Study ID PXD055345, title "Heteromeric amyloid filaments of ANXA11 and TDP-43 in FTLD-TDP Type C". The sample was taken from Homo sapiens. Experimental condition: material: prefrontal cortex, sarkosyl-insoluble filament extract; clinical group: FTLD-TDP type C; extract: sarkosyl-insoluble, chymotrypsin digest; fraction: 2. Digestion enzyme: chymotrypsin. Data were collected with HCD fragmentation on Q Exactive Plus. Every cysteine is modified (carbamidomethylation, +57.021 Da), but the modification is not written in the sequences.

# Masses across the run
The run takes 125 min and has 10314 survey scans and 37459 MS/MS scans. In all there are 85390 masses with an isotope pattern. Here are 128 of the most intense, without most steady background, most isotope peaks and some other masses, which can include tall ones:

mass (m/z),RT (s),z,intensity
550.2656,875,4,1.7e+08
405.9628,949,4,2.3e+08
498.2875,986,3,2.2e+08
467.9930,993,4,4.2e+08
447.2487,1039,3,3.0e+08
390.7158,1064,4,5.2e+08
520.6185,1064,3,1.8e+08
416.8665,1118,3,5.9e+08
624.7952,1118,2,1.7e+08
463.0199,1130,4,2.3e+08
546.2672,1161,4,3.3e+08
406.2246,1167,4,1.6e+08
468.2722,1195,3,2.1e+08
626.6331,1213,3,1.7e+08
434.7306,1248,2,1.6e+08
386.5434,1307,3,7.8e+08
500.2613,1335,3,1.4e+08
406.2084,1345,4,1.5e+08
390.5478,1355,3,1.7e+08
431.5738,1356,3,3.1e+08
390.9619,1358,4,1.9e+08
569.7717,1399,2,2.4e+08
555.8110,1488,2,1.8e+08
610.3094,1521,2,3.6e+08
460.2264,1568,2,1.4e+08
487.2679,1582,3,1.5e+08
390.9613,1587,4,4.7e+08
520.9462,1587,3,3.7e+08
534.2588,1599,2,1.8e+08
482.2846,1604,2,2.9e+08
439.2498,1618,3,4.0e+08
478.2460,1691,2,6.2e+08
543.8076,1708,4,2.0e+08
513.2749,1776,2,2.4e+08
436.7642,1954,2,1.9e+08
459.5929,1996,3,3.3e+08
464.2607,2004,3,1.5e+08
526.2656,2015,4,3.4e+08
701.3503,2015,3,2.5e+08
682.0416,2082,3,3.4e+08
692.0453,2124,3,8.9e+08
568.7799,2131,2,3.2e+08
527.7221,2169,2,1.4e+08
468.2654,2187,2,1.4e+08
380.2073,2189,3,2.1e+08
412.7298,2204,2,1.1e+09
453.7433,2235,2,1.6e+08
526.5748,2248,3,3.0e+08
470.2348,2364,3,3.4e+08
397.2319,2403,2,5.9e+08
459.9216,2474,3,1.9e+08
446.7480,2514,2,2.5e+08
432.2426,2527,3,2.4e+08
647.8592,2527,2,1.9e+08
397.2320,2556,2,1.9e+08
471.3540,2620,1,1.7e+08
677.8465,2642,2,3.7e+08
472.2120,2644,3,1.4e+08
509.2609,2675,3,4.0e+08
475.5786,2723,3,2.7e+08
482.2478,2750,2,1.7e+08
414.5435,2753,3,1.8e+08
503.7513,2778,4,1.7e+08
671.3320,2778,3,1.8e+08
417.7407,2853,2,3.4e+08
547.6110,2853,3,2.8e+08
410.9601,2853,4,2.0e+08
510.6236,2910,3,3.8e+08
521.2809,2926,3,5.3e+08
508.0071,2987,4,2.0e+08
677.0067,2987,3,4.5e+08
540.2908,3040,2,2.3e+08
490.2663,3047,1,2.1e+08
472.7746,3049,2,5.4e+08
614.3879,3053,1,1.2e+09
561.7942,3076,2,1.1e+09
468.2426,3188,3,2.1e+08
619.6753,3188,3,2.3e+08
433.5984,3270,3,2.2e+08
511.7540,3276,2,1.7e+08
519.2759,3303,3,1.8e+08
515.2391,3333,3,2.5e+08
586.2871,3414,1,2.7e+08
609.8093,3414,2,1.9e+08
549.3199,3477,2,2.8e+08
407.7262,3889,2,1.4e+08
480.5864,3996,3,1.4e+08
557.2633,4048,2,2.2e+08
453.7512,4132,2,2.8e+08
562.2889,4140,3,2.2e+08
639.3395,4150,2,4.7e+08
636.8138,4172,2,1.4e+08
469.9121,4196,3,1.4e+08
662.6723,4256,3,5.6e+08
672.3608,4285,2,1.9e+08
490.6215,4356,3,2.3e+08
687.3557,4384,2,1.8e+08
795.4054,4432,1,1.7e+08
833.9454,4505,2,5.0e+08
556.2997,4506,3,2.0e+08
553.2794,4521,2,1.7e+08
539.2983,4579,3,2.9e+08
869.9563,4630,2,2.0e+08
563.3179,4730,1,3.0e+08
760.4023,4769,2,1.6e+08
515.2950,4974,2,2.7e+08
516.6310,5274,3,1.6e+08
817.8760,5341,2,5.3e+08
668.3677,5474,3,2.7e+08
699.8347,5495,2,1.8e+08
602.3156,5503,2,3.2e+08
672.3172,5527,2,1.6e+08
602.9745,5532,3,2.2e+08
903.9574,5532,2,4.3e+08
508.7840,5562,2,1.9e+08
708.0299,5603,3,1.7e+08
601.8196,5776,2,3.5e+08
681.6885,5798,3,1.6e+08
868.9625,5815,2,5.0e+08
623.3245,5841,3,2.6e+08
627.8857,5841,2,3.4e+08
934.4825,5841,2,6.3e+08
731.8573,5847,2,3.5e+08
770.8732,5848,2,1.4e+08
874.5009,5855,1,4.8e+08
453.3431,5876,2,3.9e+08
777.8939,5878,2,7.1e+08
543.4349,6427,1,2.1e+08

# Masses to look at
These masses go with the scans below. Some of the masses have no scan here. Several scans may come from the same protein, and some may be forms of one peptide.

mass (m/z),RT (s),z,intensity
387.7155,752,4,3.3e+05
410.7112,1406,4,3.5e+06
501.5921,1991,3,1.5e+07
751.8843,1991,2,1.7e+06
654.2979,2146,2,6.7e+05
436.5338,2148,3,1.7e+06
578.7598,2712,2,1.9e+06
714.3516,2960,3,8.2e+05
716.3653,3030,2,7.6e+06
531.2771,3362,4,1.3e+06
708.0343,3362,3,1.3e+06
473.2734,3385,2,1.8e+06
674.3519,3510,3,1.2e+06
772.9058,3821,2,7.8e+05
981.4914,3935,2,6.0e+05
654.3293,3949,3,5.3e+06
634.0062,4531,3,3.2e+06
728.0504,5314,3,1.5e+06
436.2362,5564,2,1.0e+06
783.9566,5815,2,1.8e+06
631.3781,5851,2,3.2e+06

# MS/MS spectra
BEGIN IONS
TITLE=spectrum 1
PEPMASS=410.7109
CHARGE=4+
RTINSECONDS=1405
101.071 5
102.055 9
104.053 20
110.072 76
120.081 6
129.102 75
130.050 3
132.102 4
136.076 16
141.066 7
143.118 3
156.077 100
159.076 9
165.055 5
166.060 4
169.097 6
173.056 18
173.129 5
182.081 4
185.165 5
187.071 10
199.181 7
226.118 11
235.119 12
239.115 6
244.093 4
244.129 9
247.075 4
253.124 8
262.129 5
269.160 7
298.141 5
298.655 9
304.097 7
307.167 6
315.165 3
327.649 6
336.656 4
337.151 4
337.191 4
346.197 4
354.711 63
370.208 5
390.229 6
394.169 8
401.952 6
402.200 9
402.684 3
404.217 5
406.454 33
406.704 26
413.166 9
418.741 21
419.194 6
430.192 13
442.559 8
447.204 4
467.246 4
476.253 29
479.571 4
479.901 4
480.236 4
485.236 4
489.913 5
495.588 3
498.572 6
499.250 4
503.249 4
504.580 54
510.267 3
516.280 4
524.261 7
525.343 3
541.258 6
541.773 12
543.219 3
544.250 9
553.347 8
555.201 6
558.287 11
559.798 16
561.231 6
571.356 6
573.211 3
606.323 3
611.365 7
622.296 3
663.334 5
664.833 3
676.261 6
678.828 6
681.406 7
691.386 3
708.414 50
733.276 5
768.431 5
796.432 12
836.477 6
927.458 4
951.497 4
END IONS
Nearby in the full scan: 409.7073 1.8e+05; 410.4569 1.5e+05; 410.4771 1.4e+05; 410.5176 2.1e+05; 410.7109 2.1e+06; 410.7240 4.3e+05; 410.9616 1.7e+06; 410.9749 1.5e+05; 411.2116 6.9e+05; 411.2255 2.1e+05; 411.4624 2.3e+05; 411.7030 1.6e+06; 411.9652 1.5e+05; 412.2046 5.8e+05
Sequence: KGEDKMDGAPSRVLH
Confidence in the match: near certain
Source protein: Polypyrimidine tract-binding protein 2 (PTBP2, Q9UKA9)
What each peak is: 156.077 y1, 269.160 y2, 611.365 y5, 708.414 y6, 354.711 y6 2+, 390.229 y7 2+, 836.477 y8, 418.741 y8 2+, 951.497 y9, 476.253 y9 2+, 541.773 y10 2+, 404.217 y11 3+, 663.334 y12 2+, 442.559 y12 3+, 504.580 y14 3+, 315.165 b3, 430.192 b4, 558.287 b5, 402.684 b7 2+, 495.588 b14 3+, 691.386 y6-NH3, 346.197 y6-NH3 2+, 467.246 y9-H2O 2+, 169.097 b2-NH3, 298.141 b3-NH3, 413.166 b4-NH3, 541.258 b5-NH3, 336.656 b6-NH3 2+, 394.169 b7-NH3 2+, 402.200 a4, 406.454 parent-NH3 4+, 159.076 internal-GE-CO, 173.056 internal-DG, 187.071 internal-GE, 226.118 internal-GAP, 244.093 internal-DGA, 244.129 internal-DK, 247.075 internal-MD, 304.097 internal-MDG, 553.347 internal-PSRVL, 102.055 Imm-E, 104.053 Imm-M, 110.072 Imm-H, 406.704 parent-NH3 4+ isotope

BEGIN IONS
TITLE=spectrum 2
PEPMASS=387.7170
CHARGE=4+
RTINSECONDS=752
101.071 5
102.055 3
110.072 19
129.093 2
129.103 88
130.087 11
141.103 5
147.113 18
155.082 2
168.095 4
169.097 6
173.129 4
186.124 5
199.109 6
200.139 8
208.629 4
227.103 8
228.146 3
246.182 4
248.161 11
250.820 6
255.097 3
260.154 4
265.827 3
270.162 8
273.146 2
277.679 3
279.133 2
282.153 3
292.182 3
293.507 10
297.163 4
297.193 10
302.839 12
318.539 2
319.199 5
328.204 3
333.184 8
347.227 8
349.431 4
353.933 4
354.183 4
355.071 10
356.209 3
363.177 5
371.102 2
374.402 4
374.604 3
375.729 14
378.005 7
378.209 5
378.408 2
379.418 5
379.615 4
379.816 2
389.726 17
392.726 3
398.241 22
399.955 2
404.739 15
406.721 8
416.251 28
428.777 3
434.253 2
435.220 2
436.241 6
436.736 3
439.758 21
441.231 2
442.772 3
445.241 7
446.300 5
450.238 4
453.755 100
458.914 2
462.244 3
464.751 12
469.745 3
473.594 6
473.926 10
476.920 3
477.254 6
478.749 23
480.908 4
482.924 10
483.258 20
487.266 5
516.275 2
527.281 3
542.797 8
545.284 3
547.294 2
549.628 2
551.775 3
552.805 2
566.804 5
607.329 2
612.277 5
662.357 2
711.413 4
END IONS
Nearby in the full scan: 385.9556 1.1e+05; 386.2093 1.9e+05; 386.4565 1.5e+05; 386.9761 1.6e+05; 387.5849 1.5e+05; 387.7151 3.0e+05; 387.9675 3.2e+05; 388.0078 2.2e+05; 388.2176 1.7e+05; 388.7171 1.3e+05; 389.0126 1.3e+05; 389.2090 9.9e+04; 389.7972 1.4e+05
Sequence: no reliable match

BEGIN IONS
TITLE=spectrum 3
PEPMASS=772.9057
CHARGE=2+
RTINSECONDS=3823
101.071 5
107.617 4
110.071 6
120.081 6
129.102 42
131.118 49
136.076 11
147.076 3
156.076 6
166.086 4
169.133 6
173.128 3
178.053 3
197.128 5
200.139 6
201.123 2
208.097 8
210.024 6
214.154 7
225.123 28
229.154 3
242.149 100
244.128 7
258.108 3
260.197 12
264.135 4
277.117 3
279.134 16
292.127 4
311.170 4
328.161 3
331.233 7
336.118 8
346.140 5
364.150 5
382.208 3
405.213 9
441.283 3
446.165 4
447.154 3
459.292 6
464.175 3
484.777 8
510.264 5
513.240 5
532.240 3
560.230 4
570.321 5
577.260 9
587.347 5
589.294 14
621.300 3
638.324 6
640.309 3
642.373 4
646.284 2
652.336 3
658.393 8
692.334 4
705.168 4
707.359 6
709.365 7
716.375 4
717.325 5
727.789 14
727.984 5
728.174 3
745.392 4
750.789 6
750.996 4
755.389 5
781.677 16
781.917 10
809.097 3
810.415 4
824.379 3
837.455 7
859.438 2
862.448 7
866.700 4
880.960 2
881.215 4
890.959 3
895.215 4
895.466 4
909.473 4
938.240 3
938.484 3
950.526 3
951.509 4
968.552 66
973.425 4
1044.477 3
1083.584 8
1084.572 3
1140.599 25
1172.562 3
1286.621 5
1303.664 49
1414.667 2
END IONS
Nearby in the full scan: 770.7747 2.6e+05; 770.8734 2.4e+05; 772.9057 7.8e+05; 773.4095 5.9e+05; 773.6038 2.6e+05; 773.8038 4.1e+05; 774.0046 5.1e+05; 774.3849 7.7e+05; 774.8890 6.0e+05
Sequence: LQYGDPVNAQQAKL
Confidence in the match: near certain
Source protein: Polypyrimidine tract-binding protein 2 (PTBP2, Q9UKA9)
What each peak is: 260.197 y2, 331.233 y3, 459.292 y4, 587.347 y5, 658.393 y6, 968.552 y9, 484.777 y9 2+, 1083.584 y10, 1140.599 y11, 1303.664 y12, 652.336 y12 2+, 242.149 b2, 405.213 b3, 577.260 b5, 707.359 b13 2+, 441.283 y4-H2O, 570.321 y5-NH3, 225.123 b2-NH3, 560.230 b5-NH3, 214.154 a2, 169.133 internal-PV-CO, 197.128 internal-PV, 200.139 internal-AK, 264.135 internal-QY-CO, 292.127 internal-QY, 311.170 internal-PVN, 328.161 internal-AQQ, 336.118 internal-YGD, 382.208 internal-PVNA, 464.175 internal-QYGD, 510.264 internal-PVNAQ, 638.324 internal-PVNAQQ, 101.071 Imm-Q, 136.076 Imm-Y

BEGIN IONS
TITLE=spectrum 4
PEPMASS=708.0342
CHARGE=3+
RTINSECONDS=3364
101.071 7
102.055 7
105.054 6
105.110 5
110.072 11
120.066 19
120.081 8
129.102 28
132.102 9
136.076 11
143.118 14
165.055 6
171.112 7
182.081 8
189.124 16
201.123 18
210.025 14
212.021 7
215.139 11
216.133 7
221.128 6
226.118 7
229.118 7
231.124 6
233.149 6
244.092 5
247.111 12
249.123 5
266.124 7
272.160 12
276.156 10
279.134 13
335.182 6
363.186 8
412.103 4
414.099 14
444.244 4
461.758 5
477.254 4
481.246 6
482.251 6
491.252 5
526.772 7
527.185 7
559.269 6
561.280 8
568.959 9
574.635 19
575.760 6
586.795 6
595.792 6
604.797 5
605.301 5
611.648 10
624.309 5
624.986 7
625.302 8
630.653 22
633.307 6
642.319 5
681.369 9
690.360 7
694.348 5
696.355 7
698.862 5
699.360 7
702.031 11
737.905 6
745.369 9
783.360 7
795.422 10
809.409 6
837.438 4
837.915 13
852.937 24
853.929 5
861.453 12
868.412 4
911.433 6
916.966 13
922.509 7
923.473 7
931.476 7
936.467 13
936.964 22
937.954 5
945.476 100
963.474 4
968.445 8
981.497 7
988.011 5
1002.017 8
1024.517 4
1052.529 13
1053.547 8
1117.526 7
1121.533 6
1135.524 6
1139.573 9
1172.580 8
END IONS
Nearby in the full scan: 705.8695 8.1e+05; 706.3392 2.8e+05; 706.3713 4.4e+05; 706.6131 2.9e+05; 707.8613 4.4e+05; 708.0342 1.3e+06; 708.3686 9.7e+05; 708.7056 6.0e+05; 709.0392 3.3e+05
Sequence: SKHQTVQLPREGLDDQGLT
Confidence in the match: near certain
Source protein: Polypyrimidine tract-binding protein 2 (PTBP2, Q9UKA9)
What each peak is: 120.066 y1, 233.149 y2, 216.133 b2, 481.246 b4, 681.369 b6, 922.509 b8, 461.758 b8 2+, 737.905 b13 2+, 795.422 b14 2+, 852.937 b15 2+, 916.966 b16 2+, 945.476 b17 2+, 1002.017 b18 2+, 102.055 y1-H2O, 215.139 y2-H2O, 272.160 y3-H2O, 335.182 b3-H2O, 936.467 b17-H2O 2+, 936.964 b17-NH3 2+, 702.031 parent-H2O 3+, 101.071 Imm-Q, 110.072 Imm-H

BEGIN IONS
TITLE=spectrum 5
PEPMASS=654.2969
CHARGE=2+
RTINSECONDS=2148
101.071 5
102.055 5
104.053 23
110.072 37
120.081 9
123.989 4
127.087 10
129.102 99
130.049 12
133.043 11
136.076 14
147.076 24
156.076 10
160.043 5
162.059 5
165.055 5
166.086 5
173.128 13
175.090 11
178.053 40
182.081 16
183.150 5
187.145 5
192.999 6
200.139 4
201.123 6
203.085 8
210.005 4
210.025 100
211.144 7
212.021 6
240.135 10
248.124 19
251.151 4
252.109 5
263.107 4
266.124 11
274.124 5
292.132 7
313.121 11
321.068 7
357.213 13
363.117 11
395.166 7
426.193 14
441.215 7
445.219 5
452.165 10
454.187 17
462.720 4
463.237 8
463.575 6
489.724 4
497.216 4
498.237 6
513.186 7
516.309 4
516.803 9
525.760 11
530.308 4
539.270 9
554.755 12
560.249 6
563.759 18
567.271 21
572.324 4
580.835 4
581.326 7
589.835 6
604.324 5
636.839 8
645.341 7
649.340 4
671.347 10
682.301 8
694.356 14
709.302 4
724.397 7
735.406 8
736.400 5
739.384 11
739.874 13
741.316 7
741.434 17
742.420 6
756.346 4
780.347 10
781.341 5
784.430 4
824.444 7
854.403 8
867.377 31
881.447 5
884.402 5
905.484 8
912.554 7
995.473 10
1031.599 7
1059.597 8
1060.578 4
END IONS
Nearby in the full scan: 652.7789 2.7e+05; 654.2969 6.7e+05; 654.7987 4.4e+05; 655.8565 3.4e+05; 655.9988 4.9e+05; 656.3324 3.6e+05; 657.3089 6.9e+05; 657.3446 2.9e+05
Sequence: AMNHLN(+0.98)GQKMY
Confidence in the match: near certain
Source protein: Polypyrimidine tract-binding protein 2 (PTBP2, Q9UKA9)
What each peak is: 182.081 y1, 313.121 y2, 441.215 y3, 741.316 y6, 854.403 y7, 203.085 b2, 454.187 b4, 567.271 b5, 682.301 b6, 867.377 b8, 995.473 b9, 498.237 b9 2+, 563.759 b10 2+, 489.724 b9-NH3 2+, 554.755 b10-H2O 2+, 175.090 a2, 426.193 a4, 445.219 internal-GQKM, 101.071 Imm-Q, 104.053 Imm-M, 110.072 Imm-H, 136.076 Imm-Y

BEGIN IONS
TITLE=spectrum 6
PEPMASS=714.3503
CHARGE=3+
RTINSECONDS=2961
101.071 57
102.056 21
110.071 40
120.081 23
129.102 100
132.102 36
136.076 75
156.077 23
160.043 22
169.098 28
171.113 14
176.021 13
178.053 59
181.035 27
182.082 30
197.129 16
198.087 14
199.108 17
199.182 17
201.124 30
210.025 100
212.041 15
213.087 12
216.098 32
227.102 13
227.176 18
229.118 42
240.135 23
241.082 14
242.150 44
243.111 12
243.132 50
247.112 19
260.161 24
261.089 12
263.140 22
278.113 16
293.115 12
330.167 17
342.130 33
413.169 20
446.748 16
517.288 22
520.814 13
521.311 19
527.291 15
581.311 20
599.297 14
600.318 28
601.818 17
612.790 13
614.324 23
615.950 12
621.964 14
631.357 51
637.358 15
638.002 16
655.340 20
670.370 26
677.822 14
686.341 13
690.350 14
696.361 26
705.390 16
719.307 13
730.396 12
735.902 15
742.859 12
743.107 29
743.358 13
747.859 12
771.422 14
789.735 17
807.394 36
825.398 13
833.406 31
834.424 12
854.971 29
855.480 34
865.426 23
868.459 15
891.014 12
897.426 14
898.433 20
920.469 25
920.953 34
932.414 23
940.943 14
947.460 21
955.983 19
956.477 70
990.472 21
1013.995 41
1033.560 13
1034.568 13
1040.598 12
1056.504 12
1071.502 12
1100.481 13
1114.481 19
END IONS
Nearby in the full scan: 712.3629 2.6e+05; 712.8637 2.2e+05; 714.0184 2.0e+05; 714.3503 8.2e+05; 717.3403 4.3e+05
Sequence: YNKKDSALIQM(+15.99)ADGNQSQL selected as M+1
Confidence in the match: near certain
Source protein: Polypyrimidine tract-binding protein 2 (PTBP2, Q9UKA9)
What each peak is: 132.102 y1, 260.161 y2, 278.113 b2, 807.394 b7, 920.469 b8, 1033.560 b9, 517.288 b9 2+, 581.311 b10 2+, 690.350 b12 2+, 747.859 b13 2+, 833.406 b15 2+, 897.426 b16 2+, 940.943 b17 2+, 242.150 y2-H2O, 243.132 y2-NH3, 330.167 y3-NH3, 261.089 b2-NH3, 932.414 b17-NH3 2+, 101.071 Imm-Q, 136.076 Imm-Y, 1034.568 b9 isotope

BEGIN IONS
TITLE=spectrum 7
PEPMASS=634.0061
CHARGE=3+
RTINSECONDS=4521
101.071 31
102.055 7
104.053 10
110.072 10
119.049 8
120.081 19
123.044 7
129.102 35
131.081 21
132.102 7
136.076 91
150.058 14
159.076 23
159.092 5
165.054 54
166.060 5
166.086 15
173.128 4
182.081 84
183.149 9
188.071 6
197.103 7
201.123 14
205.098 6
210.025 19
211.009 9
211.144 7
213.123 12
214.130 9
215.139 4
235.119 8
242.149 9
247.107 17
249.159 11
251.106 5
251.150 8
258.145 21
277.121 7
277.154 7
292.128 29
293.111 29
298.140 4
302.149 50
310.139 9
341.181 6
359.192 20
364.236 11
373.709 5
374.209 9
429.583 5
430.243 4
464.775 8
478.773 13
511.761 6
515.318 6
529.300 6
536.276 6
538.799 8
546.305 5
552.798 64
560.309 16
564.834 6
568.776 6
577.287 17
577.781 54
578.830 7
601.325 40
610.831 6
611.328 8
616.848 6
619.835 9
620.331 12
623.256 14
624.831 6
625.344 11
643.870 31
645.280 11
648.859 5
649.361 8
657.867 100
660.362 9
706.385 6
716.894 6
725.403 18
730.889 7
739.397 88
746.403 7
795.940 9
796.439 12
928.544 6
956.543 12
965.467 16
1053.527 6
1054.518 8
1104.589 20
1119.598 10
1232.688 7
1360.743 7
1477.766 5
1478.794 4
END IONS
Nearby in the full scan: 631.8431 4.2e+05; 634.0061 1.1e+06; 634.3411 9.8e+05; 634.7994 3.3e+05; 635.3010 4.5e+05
Sequence: SAVTPHLRNQPIYIQY
Confidence in the match: near certain
Source protein: Polypyrimidine tract-binding protein 2 (PTBP2, Q9UKA9)
What each peak is: 182.081 y1, 310.139 y2, 159.076 b2, 258.145 b3, 359.192 b4, 706.385 b7, 1104.589 b10, 552.798 b10 2+, 601.325 b11 2+, 657.867 b12 2+, 739.397 b13 2+, 795.940 b14 2+, 292.128 y2-H2O, 293.111 y2-NH3, 341.181 b4-H2O, 648.859 b12-H2O 2+, 730.889 b13-NH3 2+, 131.081 a2, 173.128 internal-VT-CO, 183.149 internal-PI-CO, 201.123 internal-VT, 211.144 internal-PI, 235.119 internal-PH, 242.149 internal-IQ, 249.159 internal-IY-CO, 251.150 internal-HL, 277.154 internal-IY, 374.209 internal-PIY, 746.403 internal-PHLRNQ, 101.071 Imm-Q, 110.072 Imm-H, 136.076 Imm-Y, 649.361 b12-H2O 2+ isotope, 796.439 b14 2+ isotope

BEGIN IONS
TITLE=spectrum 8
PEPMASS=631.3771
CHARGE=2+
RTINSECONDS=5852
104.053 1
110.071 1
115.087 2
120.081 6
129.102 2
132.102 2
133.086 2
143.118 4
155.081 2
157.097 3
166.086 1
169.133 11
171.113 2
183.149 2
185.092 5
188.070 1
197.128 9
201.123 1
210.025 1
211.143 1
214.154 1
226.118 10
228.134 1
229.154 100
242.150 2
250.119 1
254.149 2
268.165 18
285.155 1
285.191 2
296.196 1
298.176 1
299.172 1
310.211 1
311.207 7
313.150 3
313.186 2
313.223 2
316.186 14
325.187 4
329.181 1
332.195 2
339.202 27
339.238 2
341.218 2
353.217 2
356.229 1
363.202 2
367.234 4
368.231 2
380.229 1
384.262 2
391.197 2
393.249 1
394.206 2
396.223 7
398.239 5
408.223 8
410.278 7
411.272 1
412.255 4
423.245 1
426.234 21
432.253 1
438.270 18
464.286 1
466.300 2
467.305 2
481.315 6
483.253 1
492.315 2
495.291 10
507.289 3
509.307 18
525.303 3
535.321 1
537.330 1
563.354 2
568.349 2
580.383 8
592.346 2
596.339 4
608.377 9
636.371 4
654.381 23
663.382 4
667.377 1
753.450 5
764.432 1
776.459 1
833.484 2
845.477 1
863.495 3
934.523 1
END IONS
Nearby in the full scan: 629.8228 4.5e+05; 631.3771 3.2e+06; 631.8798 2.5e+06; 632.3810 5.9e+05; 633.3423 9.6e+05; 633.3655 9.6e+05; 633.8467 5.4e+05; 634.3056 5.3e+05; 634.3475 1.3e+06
Sequence: GLPVAAVPGALSPL
Confidence in the match: near certain
Source protein: a variant or close relative of Polypyrimidine tract-binding protein 2 (PTBP2, Q9UKA9)
What each peak is: 132.102 y1, 229.154 y2, 316.186 y3, 654.381 y7, 753.450 y8, 171.113 b2, 268.165 b3, 367.234 b4, 438.270 b5, 509.307 b6, 608.377 b7, 833.484 b10, 211.143 y2-H2O, 298.176 y3-H2O, 636.371 y7-H2O, 143.118 a2, 339.238 a4, 410.278 a5, 481.315 a6, 580.383 a7, 155.081 internal-PG, 157.097 internal-SP-CO, 169.133 internal-PV-CO, 185.092 internal-SP, 197.128 internal-PV, 201.123 internal-LS, 226.118 internal-PGA, 242.150 internal-VAA, 254.149 internal-VPG, 310.211 internal-LPV, 325.187 internal-AVPG, 329.181 internal-GALS, 339.202 internal-PVAA, 341.218 internal-VAAV, 426.234 internal-PGALS, 535.321 internal-PVAAVP

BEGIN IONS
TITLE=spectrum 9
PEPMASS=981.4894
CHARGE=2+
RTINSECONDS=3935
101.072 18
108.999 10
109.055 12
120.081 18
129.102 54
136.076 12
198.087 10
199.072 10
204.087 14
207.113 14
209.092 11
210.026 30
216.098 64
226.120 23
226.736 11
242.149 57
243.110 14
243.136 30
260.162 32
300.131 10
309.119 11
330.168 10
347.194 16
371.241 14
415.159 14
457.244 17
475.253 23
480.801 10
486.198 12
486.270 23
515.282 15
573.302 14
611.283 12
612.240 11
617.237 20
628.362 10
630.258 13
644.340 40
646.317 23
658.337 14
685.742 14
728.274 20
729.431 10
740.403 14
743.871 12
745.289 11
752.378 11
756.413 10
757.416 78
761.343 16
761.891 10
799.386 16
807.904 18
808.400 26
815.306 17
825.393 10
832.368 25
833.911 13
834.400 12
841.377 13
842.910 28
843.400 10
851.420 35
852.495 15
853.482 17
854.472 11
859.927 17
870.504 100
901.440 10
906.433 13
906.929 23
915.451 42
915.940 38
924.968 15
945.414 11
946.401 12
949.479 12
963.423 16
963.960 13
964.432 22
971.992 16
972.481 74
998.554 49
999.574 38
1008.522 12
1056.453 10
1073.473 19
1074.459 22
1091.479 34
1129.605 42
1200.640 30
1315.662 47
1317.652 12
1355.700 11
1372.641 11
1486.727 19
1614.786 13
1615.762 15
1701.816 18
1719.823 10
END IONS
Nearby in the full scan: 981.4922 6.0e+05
Sequence: NKKDSALIQMADGNQSQL selected as M+1
Confidence in the match: near certain
Source protein: Polypyrimidine tract-binding protein 2 (PTBP2, Q9UKA9)
What each peak is: 260.162 y2, 347.194 y3, 475.253 y4, 646.317 y6, 761.343 y7, 832.368 y8, 963.423 y9, 1091.479 y10, 1317.652 y12, 859.927 y16 2+, 371.241 b3, 486.270 b4, 573.302 b5, 644.340 b6, 757.416 b7, 870.504 b8, 998.554 b9, 1129.605 b10, 1200.640 b11, 1315.662 b12, 658.337 b12 2+, 1486.727 b14, 743.871 b14 2+, 1614.786 b15, 807.904 b15 2+, 1701.816 b16, 851.420 b16 2+, 915.451 b17 2+, 242.149 y2-H2O, 243.136 y2-NH3, 330.168 y3-NH3, 457.244 y4-H2O, 945.414 y9-H2O, 946.401 y9-NH3, 1073.473 y10-H2O, 1074.459 y10-NH3, 226.120 b2-NH3, 740.403 b7-NH3, 852.495 b8-H2O, 853.482 b8-NH3, 799.386 b15-NH3 2+, 842.910 b16-NH3 2+, 906.433 b17-H2O 2+, 906.929 b17-NH3 2+, 729.431 a7, 971.992 parent-H2O 2+, 972.481 parent-NH3 2+, 198.087 internal-QS-H2O, 216.098 internal-QS, 243.110 internal-NQ, 300.131 internal-GNQ, 415.159 internal-DGNQ, 101.072 Imm-Q, 808.400 b15 2+ isotope, 964.432 y9 isotope

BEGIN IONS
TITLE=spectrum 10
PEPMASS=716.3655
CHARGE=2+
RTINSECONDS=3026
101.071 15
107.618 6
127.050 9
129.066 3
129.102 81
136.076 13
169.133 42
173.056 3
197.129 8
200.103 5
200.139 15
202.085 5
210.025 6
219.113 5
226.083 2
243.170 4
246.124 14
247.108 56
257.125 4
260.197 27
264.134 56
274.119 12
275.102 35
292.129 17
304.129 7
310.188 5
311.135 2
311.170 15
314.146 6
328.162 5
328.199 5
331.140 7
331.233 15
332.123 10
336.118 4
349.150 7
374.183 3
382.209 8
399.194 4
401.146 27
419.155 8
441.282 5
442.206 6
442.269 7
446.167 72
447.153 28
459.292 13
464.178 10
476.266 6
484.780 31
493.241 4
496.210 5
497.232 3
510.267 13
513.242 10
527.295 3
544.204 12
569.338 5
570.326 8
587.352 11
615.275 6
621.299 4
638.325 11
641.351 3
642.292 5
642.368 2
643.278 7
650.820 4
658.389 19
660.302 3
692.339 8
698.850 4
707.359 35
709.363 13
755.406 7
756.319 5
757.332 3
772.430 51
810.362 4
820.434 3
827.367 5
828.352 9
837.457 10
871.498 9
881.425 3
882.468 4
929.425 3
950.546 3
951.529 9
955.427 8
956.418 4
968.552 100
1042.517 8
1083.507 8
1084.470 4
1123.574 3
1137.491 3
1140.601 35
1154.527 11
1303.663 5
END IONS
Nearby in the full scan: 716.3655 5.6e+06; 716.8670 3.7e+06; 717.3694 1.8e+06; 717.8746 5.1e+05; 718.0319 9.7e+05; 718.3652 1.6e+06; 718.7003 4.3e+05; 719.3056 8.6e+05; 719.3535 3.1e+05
Compared with scan 3, the neutral mass is about 113.08 Da lighter. Shared peaks include that scan's y3, y4, y5, y6, y9, y9 2+, y11 and y12. Moved by the same mass, divided by the ion's charge: scan 3's b3 to 292.129 (b2 here), b5 to 464.178 (b4 here), b13 2+ to 650.820 (b12 2+ here).
Sequence: QYGDPVNAQQAKL
Confidence in the match: near certain
Source protein: Polypyrimidine tract-binding protein 2 (PTBP2, Q9UKA9)
What each peak is: 260.197 y2, 331.233 y3, 459.292 y4, 587.352 y5, 658.389 y6, 772.430 y7, 871.498 y8, 968.552 y9, 484.780 y9 2+, 1140.601 y11, 1303.663 y12, 292.129 b2, 349.150 b3, 464.178 b4, 660.302 b6, 650.820 b12 2+, 243.170 y2-NH3, 441.282 y4-H2O, 442.269 y4-NH3, 570.326 y5-NH3, 755.406 y7-NH3, 951.529 y9-NH3, 476.266 y9-NH3 2+, 1123.574 y11-NH3, 274.119 b2-H2O, 275.102 b2-NH3, 331.140 b3-H2O, 332.123 b3-NH3, 446.167 b4-H2O, 447.153 b4-NH3, 544.204 b5-NH3, 642.292 b6-H2O, 643.278 b6-NH3, 827.367 b8-H2O, 828.352 b8-NH3, 955.427 b9-H2O, 956.418 b9-NH3, 1084.470 b10-NH3, 1154.527 b11-H2O, 101.071 a1, 264.134 a2, 707.359 parent-H2O 2+, 169.133 internal-PV-CO, 173.056 internal-GD, 197.129 internal-PV, 200.103 internal-AQ, 200.139 internal-AK, 257.125 internal-QQ, 311.170 internal-PVN, 314.146 internal-NAQ, 328.162 internal-AQQ, 328.199 internal-QAK, 336.118 internal-YGD, 382.209 internal-PVNA, 442.206 internal-NAQQ, 510.267 internal-PVNAQ, 638.325 internal-PVNAQQ, 136.076 Imm-Y

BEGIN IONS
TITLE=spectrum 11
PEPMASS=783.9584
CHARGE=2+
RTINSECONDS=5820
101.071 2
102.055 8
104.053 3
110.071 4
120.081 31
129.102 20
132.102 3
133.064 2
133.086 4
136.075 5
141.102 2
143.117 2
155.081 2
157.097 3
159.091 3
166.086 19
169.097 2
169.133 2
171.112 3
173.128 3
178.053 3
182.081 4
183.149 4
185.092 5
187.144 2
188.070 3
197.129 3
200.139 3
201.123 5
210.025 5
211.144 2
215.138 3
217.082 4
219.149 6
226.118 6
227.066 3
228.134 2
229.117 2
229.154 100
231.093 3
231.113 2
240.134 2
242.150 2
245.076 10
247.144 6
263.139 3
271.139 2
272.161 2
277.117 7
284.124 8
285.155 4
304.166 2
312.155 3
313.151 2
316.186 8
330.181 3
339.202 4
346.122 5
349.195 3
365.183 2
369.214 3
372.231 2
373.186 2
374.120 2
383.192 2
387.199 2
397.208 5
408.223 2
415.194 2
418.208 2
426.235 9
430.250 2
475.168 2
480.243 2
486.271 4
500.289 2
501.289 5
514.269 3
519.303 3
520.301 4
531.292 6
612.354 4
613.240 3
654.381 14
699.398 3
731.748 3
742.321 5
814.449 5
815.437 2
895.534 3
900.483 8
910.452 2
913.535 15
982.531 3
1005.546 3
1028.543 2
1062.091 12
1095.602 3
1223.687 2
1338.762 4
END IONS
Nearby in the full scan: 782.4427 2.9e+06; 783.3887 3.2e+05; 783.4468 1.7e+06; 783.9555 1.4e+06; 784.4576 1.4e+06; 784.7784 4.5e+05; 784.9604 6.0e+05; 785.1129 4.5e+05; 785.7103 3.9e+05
Sequence: AKETSLLAVPGALSPL
Confidence in the match: very likely
Source protein: Polypyrimidine tract-binding protein 2 (PTBP2, Q9UKA9)
What each peak is: 132.102 y1, 229.154 y2, 316.186 y3, 654.381 y7, 200.139 b2, 913.535 b9, 1338.762 b14, 211.144 y2-H2O, 312.155 b3-NH3, 226.118 internal-PGA, 242.150 internal-GAL, 272.161 internal-ALS, 339.202 internal-PGAL, 369.214 internal-ALSP, 426.235 internal-PGALS, 102.055 Imm-E

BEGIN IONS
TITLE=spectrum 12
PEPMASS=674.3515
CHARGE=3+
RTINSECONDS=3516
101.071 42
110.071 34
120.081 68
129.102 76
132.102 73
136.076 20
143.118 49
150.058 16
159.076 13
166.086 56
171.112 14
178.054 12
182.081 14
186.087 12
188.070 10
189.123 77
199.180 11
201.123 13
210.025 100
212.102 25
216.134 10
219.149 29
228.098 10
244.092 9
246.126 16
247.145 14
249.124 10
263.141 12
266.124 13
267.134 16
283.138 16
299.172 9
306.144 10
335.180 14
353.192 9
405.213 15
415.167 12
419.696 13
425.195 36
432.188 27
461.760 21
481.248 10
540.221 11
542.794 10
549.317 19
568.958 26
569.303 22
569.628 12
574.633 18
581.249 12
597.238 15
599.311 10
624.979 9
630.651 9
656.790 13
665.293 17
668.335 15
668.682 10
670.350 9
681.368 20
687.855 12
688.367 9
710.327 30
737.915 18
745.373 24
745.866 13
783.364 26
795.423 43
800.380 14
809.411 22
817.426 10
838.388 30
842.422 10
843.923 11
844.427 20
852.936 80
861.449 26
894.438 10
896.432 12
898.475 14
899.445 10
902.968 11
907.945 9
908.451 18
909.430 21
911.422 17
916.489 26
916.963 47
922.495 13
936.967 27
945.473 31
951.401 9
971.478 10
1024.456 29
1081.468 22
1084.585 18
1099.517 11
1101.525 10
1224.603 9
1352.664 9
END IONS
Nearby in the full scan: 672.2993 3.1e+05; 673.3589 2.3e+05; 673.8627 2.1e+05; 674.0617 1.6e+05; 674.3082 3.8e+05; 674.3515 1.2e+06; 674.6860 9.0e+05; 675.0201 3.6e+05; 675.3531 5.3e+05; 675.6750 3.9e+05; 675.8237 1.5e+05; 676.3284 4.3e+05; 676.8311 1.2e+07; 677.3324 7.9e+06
Against scan 4, this peptide measures about 101.05 Da lighter. Shared peaks include scan 4's b6, b8, b8 2+, b13 2+, b14 2+, b15 2+, b16 2+ and b17 2+. Shifted by that mass: that scan's y2 to 132.102 (y1 here).
Sequence: SKHQTVQLPREGLDDQGL
Confidence in the match: near certain
Source protein: Polypyrimidine tract-binding protein 2 (PTBP2, Q9UKA9)
What each peak is: 132.102 y1, 189.123 y2, 1099.517 y10, 216.134 b2, 353.192 b3, 481.248 b4, 681.368 b6, 809.411 b7, 405.213 b7 2+, 922.495 b8, 461.760 b8 2+, 737.915 b13 2+, 795.423 b14 2+, 852.936 b15 2+, 916.963 b16 2+, 945.473 b17 2+, 171.112 y2-H2O, 299.172 y3-H2O, 894.438 y16-H2O 2+, 335.180 b3-H2O, 283.138 b5-NH3 2+, 843.923 b15-H2O 2+, 844.427 b15-NH3 2+, 907.945 b16-H2O 2+, 908.451 b16-NH3 2+, 936.967 b17-NH3 2+, 668.682 parent-NH3 3+, 668.335 internal-PREGLD, 101.071 Imm-Q, 110.071 Imm-H

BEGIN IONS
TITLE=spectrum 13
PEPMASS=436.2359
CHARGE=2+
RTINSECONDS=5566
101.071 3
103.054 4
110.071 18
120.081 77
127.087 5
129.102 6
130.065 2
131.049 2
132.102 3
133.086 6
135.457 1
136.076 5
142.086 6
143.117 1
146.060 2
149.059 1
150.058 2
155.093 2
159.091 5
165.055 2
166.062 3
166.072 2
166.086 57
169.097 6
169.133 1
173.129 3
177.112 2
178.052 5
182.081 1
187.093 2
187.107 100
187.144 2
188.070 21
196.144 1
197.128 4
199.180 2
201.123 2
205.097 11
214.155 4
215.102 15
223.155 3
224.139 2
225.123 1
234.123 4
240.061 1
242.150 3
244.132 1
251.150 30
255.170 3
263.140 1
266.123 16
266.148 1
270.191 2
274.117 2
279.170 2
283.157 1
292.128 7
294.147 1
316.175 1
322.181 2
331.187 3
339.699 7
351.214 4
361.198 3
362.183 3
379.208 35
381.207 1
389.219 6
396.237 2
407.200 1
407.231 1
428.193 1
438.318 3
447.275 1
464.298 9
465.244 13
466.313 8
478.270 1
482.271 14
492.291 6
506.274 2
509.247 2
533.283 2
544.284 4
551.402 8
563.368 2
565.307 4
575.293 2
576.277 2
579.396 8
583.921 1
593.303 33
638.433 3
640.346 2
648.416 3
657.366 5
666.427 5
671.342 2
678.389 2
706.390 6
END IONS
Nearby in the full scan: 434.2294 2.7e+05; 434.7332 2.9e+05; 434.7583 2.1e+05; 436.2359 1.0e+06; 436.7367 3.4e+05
Sequence: DVLHQIF
Confidence in the match: very likely
Source protein: Polypyrimidine tract-binding protein 2 (PTBP2, Q9UKA9) (or a close relative)
What each peak is: 166.086 y1, 279.170 y2, 407.231 y3, 544.284 y4, 657.366 y5, 215.102 b2, 465.244 b4, 593.303 b5, 706.390 b6, 389.219 y3-H2O, 640.346 y5-NH3, 575.293 b5-H2O, 576.277 b5-NH3, 187.107 a2, 565.307 a5, 678.389 a6, 214.155 internal-QI-CO, 223.155 internal-LH-CO, 242.150 internal-QI, 251.150 internal-LH, 266.123 internal-HQ, 379.208 internal-LHQ, 492.291 internal-LHQI, 101.071 Imm-Q, 110.071 Imm-H, 120.081 Imm-F

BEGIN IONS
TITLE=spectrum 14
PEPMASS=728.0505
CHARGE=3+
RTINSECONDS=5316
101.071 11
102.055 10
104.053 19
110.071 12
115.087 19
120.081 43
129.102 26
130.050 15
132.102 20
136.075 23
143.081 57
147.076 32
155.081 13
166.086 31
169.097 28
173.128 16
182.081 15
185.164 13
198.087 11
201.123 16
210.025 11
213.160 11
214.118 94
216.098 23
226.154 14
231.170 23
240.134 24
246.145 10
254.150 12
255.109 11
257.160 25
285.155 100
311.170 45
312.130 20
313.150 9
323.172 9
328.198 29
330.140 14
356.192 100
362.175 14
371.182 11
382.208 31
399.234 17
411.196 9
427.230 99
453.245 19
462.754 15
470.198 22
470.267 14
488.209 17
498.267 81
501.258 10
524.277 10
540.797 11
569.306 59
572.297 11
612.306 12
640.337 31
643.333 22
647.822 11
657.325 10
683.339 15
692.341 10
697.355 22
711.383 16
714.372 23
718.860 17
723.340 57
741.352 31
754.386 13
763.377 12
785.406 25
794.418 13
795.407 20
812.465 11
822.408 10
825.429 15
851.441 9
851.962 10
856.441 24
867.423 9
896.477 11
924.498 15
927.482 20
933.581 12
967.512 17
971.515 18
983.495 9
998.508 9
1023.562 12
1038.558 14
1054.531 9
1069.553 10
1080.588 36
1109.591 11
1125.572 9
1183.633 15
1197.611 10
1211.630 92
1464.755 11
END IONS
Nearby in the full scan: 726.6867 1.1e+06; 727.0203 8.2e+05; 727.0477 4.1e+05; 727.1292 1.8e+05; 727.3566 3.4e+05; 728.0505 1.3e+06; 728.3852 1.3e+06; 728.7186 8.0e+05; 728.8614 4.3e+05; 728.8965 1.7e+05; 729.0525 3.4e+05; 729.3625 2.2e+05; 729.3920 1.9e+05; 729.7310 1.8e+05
Sequence: AAAAAAAAAAGRVGMPGVSAGGNTVL
Confidence in the match: near certain
Source protein: Polypyrimidine tract-binding protein 2 (PTBP2, Q9UKA9)
What each peak is: 132.102 y1, 231.170 y2, 971.515 y11, 143.081 b2, 214.118 b3, 285.155 b4, 356.192 b5, 427.230 b6, 498.267 b7, 569.306 b8, 640.337 b9, 711.383 b10, 924.498 b12, 462.754 b12 2+, 1023.562 b13, 1080.588 b14, 540.797 b14 2+, 1211.630 b15, 213.160 y2-H2O, 115.087 a2, 257.160 a4, 328.198 a5, 399.234 a6, 1183.633 a15, 155.081 internal-PG, 173.128 internal-TV-CO, 198.087 internal-NT-H2O, 201.123 internal-TV, 216.098 internal-NT, 254.150 internal-PGV, 330.140 internal-GGNT, 104.053 Imm-M

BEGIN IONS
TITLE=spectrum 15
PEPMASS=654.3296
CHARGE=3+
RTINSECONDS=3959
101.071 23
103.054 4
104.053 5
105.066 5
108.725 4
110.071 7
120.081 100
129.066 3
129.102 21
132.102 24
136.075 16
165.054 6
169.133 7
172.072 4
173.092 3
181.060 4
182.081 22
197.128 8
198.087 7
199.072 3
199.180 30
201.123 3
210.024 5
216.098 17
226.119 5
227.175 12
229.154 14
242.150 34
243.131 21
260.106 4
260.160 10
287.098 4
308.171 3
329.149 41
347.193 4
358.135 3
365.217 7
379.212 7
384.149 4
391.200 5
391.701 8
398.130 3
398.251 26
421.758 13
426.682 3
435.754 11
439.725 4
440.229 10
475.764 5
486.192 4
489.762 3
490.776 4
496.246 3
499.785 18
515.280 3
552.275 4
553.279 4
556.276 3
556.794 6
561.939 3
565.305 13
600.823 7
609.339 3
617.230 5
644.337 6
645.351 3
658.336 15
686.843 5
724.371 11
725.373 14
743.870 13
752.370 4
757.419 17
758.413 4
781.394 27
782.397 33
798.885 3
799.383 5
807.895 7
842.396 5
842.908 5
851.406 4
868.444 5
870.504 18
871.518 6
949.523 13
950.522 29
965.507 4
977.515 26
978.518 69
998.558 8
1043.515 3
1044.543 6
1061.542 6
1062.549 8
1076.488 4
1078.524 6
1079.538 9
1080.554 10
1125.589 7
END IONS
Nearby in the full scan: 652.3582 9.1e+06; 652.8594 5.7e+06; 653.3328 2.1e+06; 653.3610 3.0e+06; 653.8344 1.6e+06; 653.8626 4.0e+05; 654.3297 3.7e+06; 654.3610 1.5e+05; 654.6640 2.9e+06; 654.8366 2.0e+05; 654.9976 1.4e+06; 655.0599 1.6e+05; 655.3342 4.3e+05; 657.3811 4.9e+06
Sequence: NKKDSALIQMADGNQSQL
Confidence in the match: near certain
Source protein: Polypyrimidine tract-binding protein 2 (PTBP2, Q9UKA9)
What each peak is: 132.102 y1, 260.160 y2, 347.193 y3, 644.337 b6, 757.419 b7, 379.212 b7 2+, 870.504 b8, 435.754 b8 2+, 998.558 b9, 499.785 b9 2+, 565.305 b10 2+, 600.823 b11 2+, 658.336 b12 2+, 686.843 b13 2+, 743.870 b14 2+, 807.895 b15 2+, 851.406 b16 2+, 242.150 y2-H2O, 243.131 y2-NH3, 226.119 b2-NH3, 556.276 b5-NH3, 490.776 b9-H2O 2+, 556.794 b10-NH3 2+, 798.885 b15-H2O 2+, 799.383 b15-NH3 2+, 842.908 b16-NH3 2+, 287.098 internal-DGN, 358.135 internal-ADGN, 101.071 Imm-Q, 104.053 Imm-M
Apparently also in the isolation window: RIQPNDGPVFY (2+), giving 182.081 y1, 329.149 y2, 398.251 b3, 724.371 b6, 781.394 b7, 977.515 b9

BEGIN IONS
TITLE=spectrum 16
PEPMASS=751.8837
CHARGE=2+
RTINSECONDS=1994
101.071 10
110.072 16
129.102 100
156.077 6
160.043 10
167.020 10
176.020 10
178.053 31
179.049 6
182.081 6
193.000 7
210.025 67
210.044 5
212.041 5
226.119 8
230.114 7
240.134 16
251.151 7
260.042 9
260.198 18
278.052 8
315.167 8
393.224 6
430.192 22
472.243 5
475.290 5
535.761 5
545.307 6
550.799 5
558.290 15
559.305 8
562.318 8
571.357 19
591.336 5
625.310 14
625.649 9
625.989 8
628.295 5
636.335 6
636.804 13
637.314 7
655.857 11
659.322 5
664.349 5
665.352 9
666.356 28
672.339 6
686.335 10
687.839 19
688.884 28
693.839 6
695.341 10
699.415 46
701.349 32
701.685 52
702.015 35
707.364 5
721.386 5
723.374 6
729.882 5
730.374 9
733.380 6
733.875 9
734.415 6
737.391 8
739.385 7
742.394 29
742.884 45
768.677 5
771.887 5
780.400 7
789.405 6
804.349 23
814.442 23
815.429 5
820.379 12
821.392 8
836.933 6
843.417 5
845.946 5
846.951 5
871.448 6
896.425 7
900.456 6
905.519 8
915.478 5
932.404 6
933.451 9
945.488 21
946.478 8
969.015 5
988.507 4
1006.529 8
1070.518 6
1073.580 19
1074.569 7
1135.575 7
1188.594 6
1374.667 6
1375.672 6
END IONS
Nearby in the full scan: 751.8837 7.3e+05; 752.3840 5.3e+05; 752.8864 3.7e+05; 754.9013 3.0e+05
Against scan 1, the neutral mass is about 137.06 Da lighter. Recurring here: scan 1's b3, b4 and b5. Shifted by that mass: scan 1's y6 to 571.357 (y5 here), y8 to 699.415 (y7 here), y9 to 814.442 (y8 here).
Sequence: KGEDKMDGAPSRVL
Confidence in the match: near certain
Source protein: Polypyrimidine tract-binding protein 2 (PTBP2, Q9UKA9)
What each peak is: 571.357 y5, 699.415 y7, 814.442 y8, 945.488 y9, 1073.580 y10, 1188.594 y11, 659.322 y12 2+, 1374.667 y13, 687.839 y13 2+, 315.167 b3, 430.192 b4, 558.290 b5, 804.349 b7, 932.404 b9, 636.804 b12 2+, 686.335 b13 2+, 628.295 b12-NH3 2+, 742.884 parent-H2O 2+, 226.119 internal-GAP, 1375.672 y13 isotope

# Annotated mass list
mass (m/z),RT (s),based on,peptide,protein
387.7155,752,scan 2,unknown,-
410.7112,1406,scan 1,KGEDKMDGAPSRVLH,PTBP2
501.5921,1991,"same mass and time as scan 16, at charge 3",KGEDKMDGAPSRVL,PTBP2
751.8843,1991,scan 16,KGEDKMDGAPSRVL,PTBP2
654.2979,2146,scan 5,AMNHLN(+0.98)GQKMY,PTBP2
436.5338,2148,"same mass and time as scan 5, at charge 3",AMNHLN(+0.98)GQKMY,PTBP2
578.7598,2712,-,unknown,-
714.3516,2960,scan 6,YNKKDSALIQM(+15.99)ADGNQSQL selected as M+1,PTBP2
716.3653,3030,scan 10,QYGDPVNAQQAKL,PTBP2
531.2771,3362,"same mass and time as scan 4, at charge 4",SKHQTVQLPREGLDDQGLT,PTBP2
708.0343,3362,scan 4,SKHQTVQLPREGLDDQGLT,PTBP2
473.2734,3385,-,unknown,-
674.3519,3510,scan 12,SKHQTVQLPREGLDDQGL,PTBP2
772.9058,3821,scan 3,LQYGDPVNAQQAKL,PTBP2
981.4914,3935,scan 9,NKKDSALIQMADGNQSQL selected as M+1,PTBP2
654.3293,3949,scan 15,NKKDSALIQMADGNQSQL,PTBP2
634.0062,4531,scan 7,SAVTPHLRNQPIYIQY,PTBP2
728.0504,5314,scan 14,AAAAAAAAAAGRVGMPGVSAGGNTVL,PTBP2
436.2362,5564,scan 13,DVLHQIF,PTBP2 (or a close relative)
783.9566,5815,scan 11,AKETSLLAVPGALSPL,PTBP2
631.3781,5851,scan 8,GLPVAAVPGALSPL,a variant or close relative of PTBP2

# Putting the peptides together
- Scans 1, 3, 4, 5, 6, 7, 8, 9, 10, 11, 12, 13, 14, 15 and 16: 14 peptides of Polypyrimidine tract-binding protein 2 (PTBP2, Q9UKA9) or of its close relatives.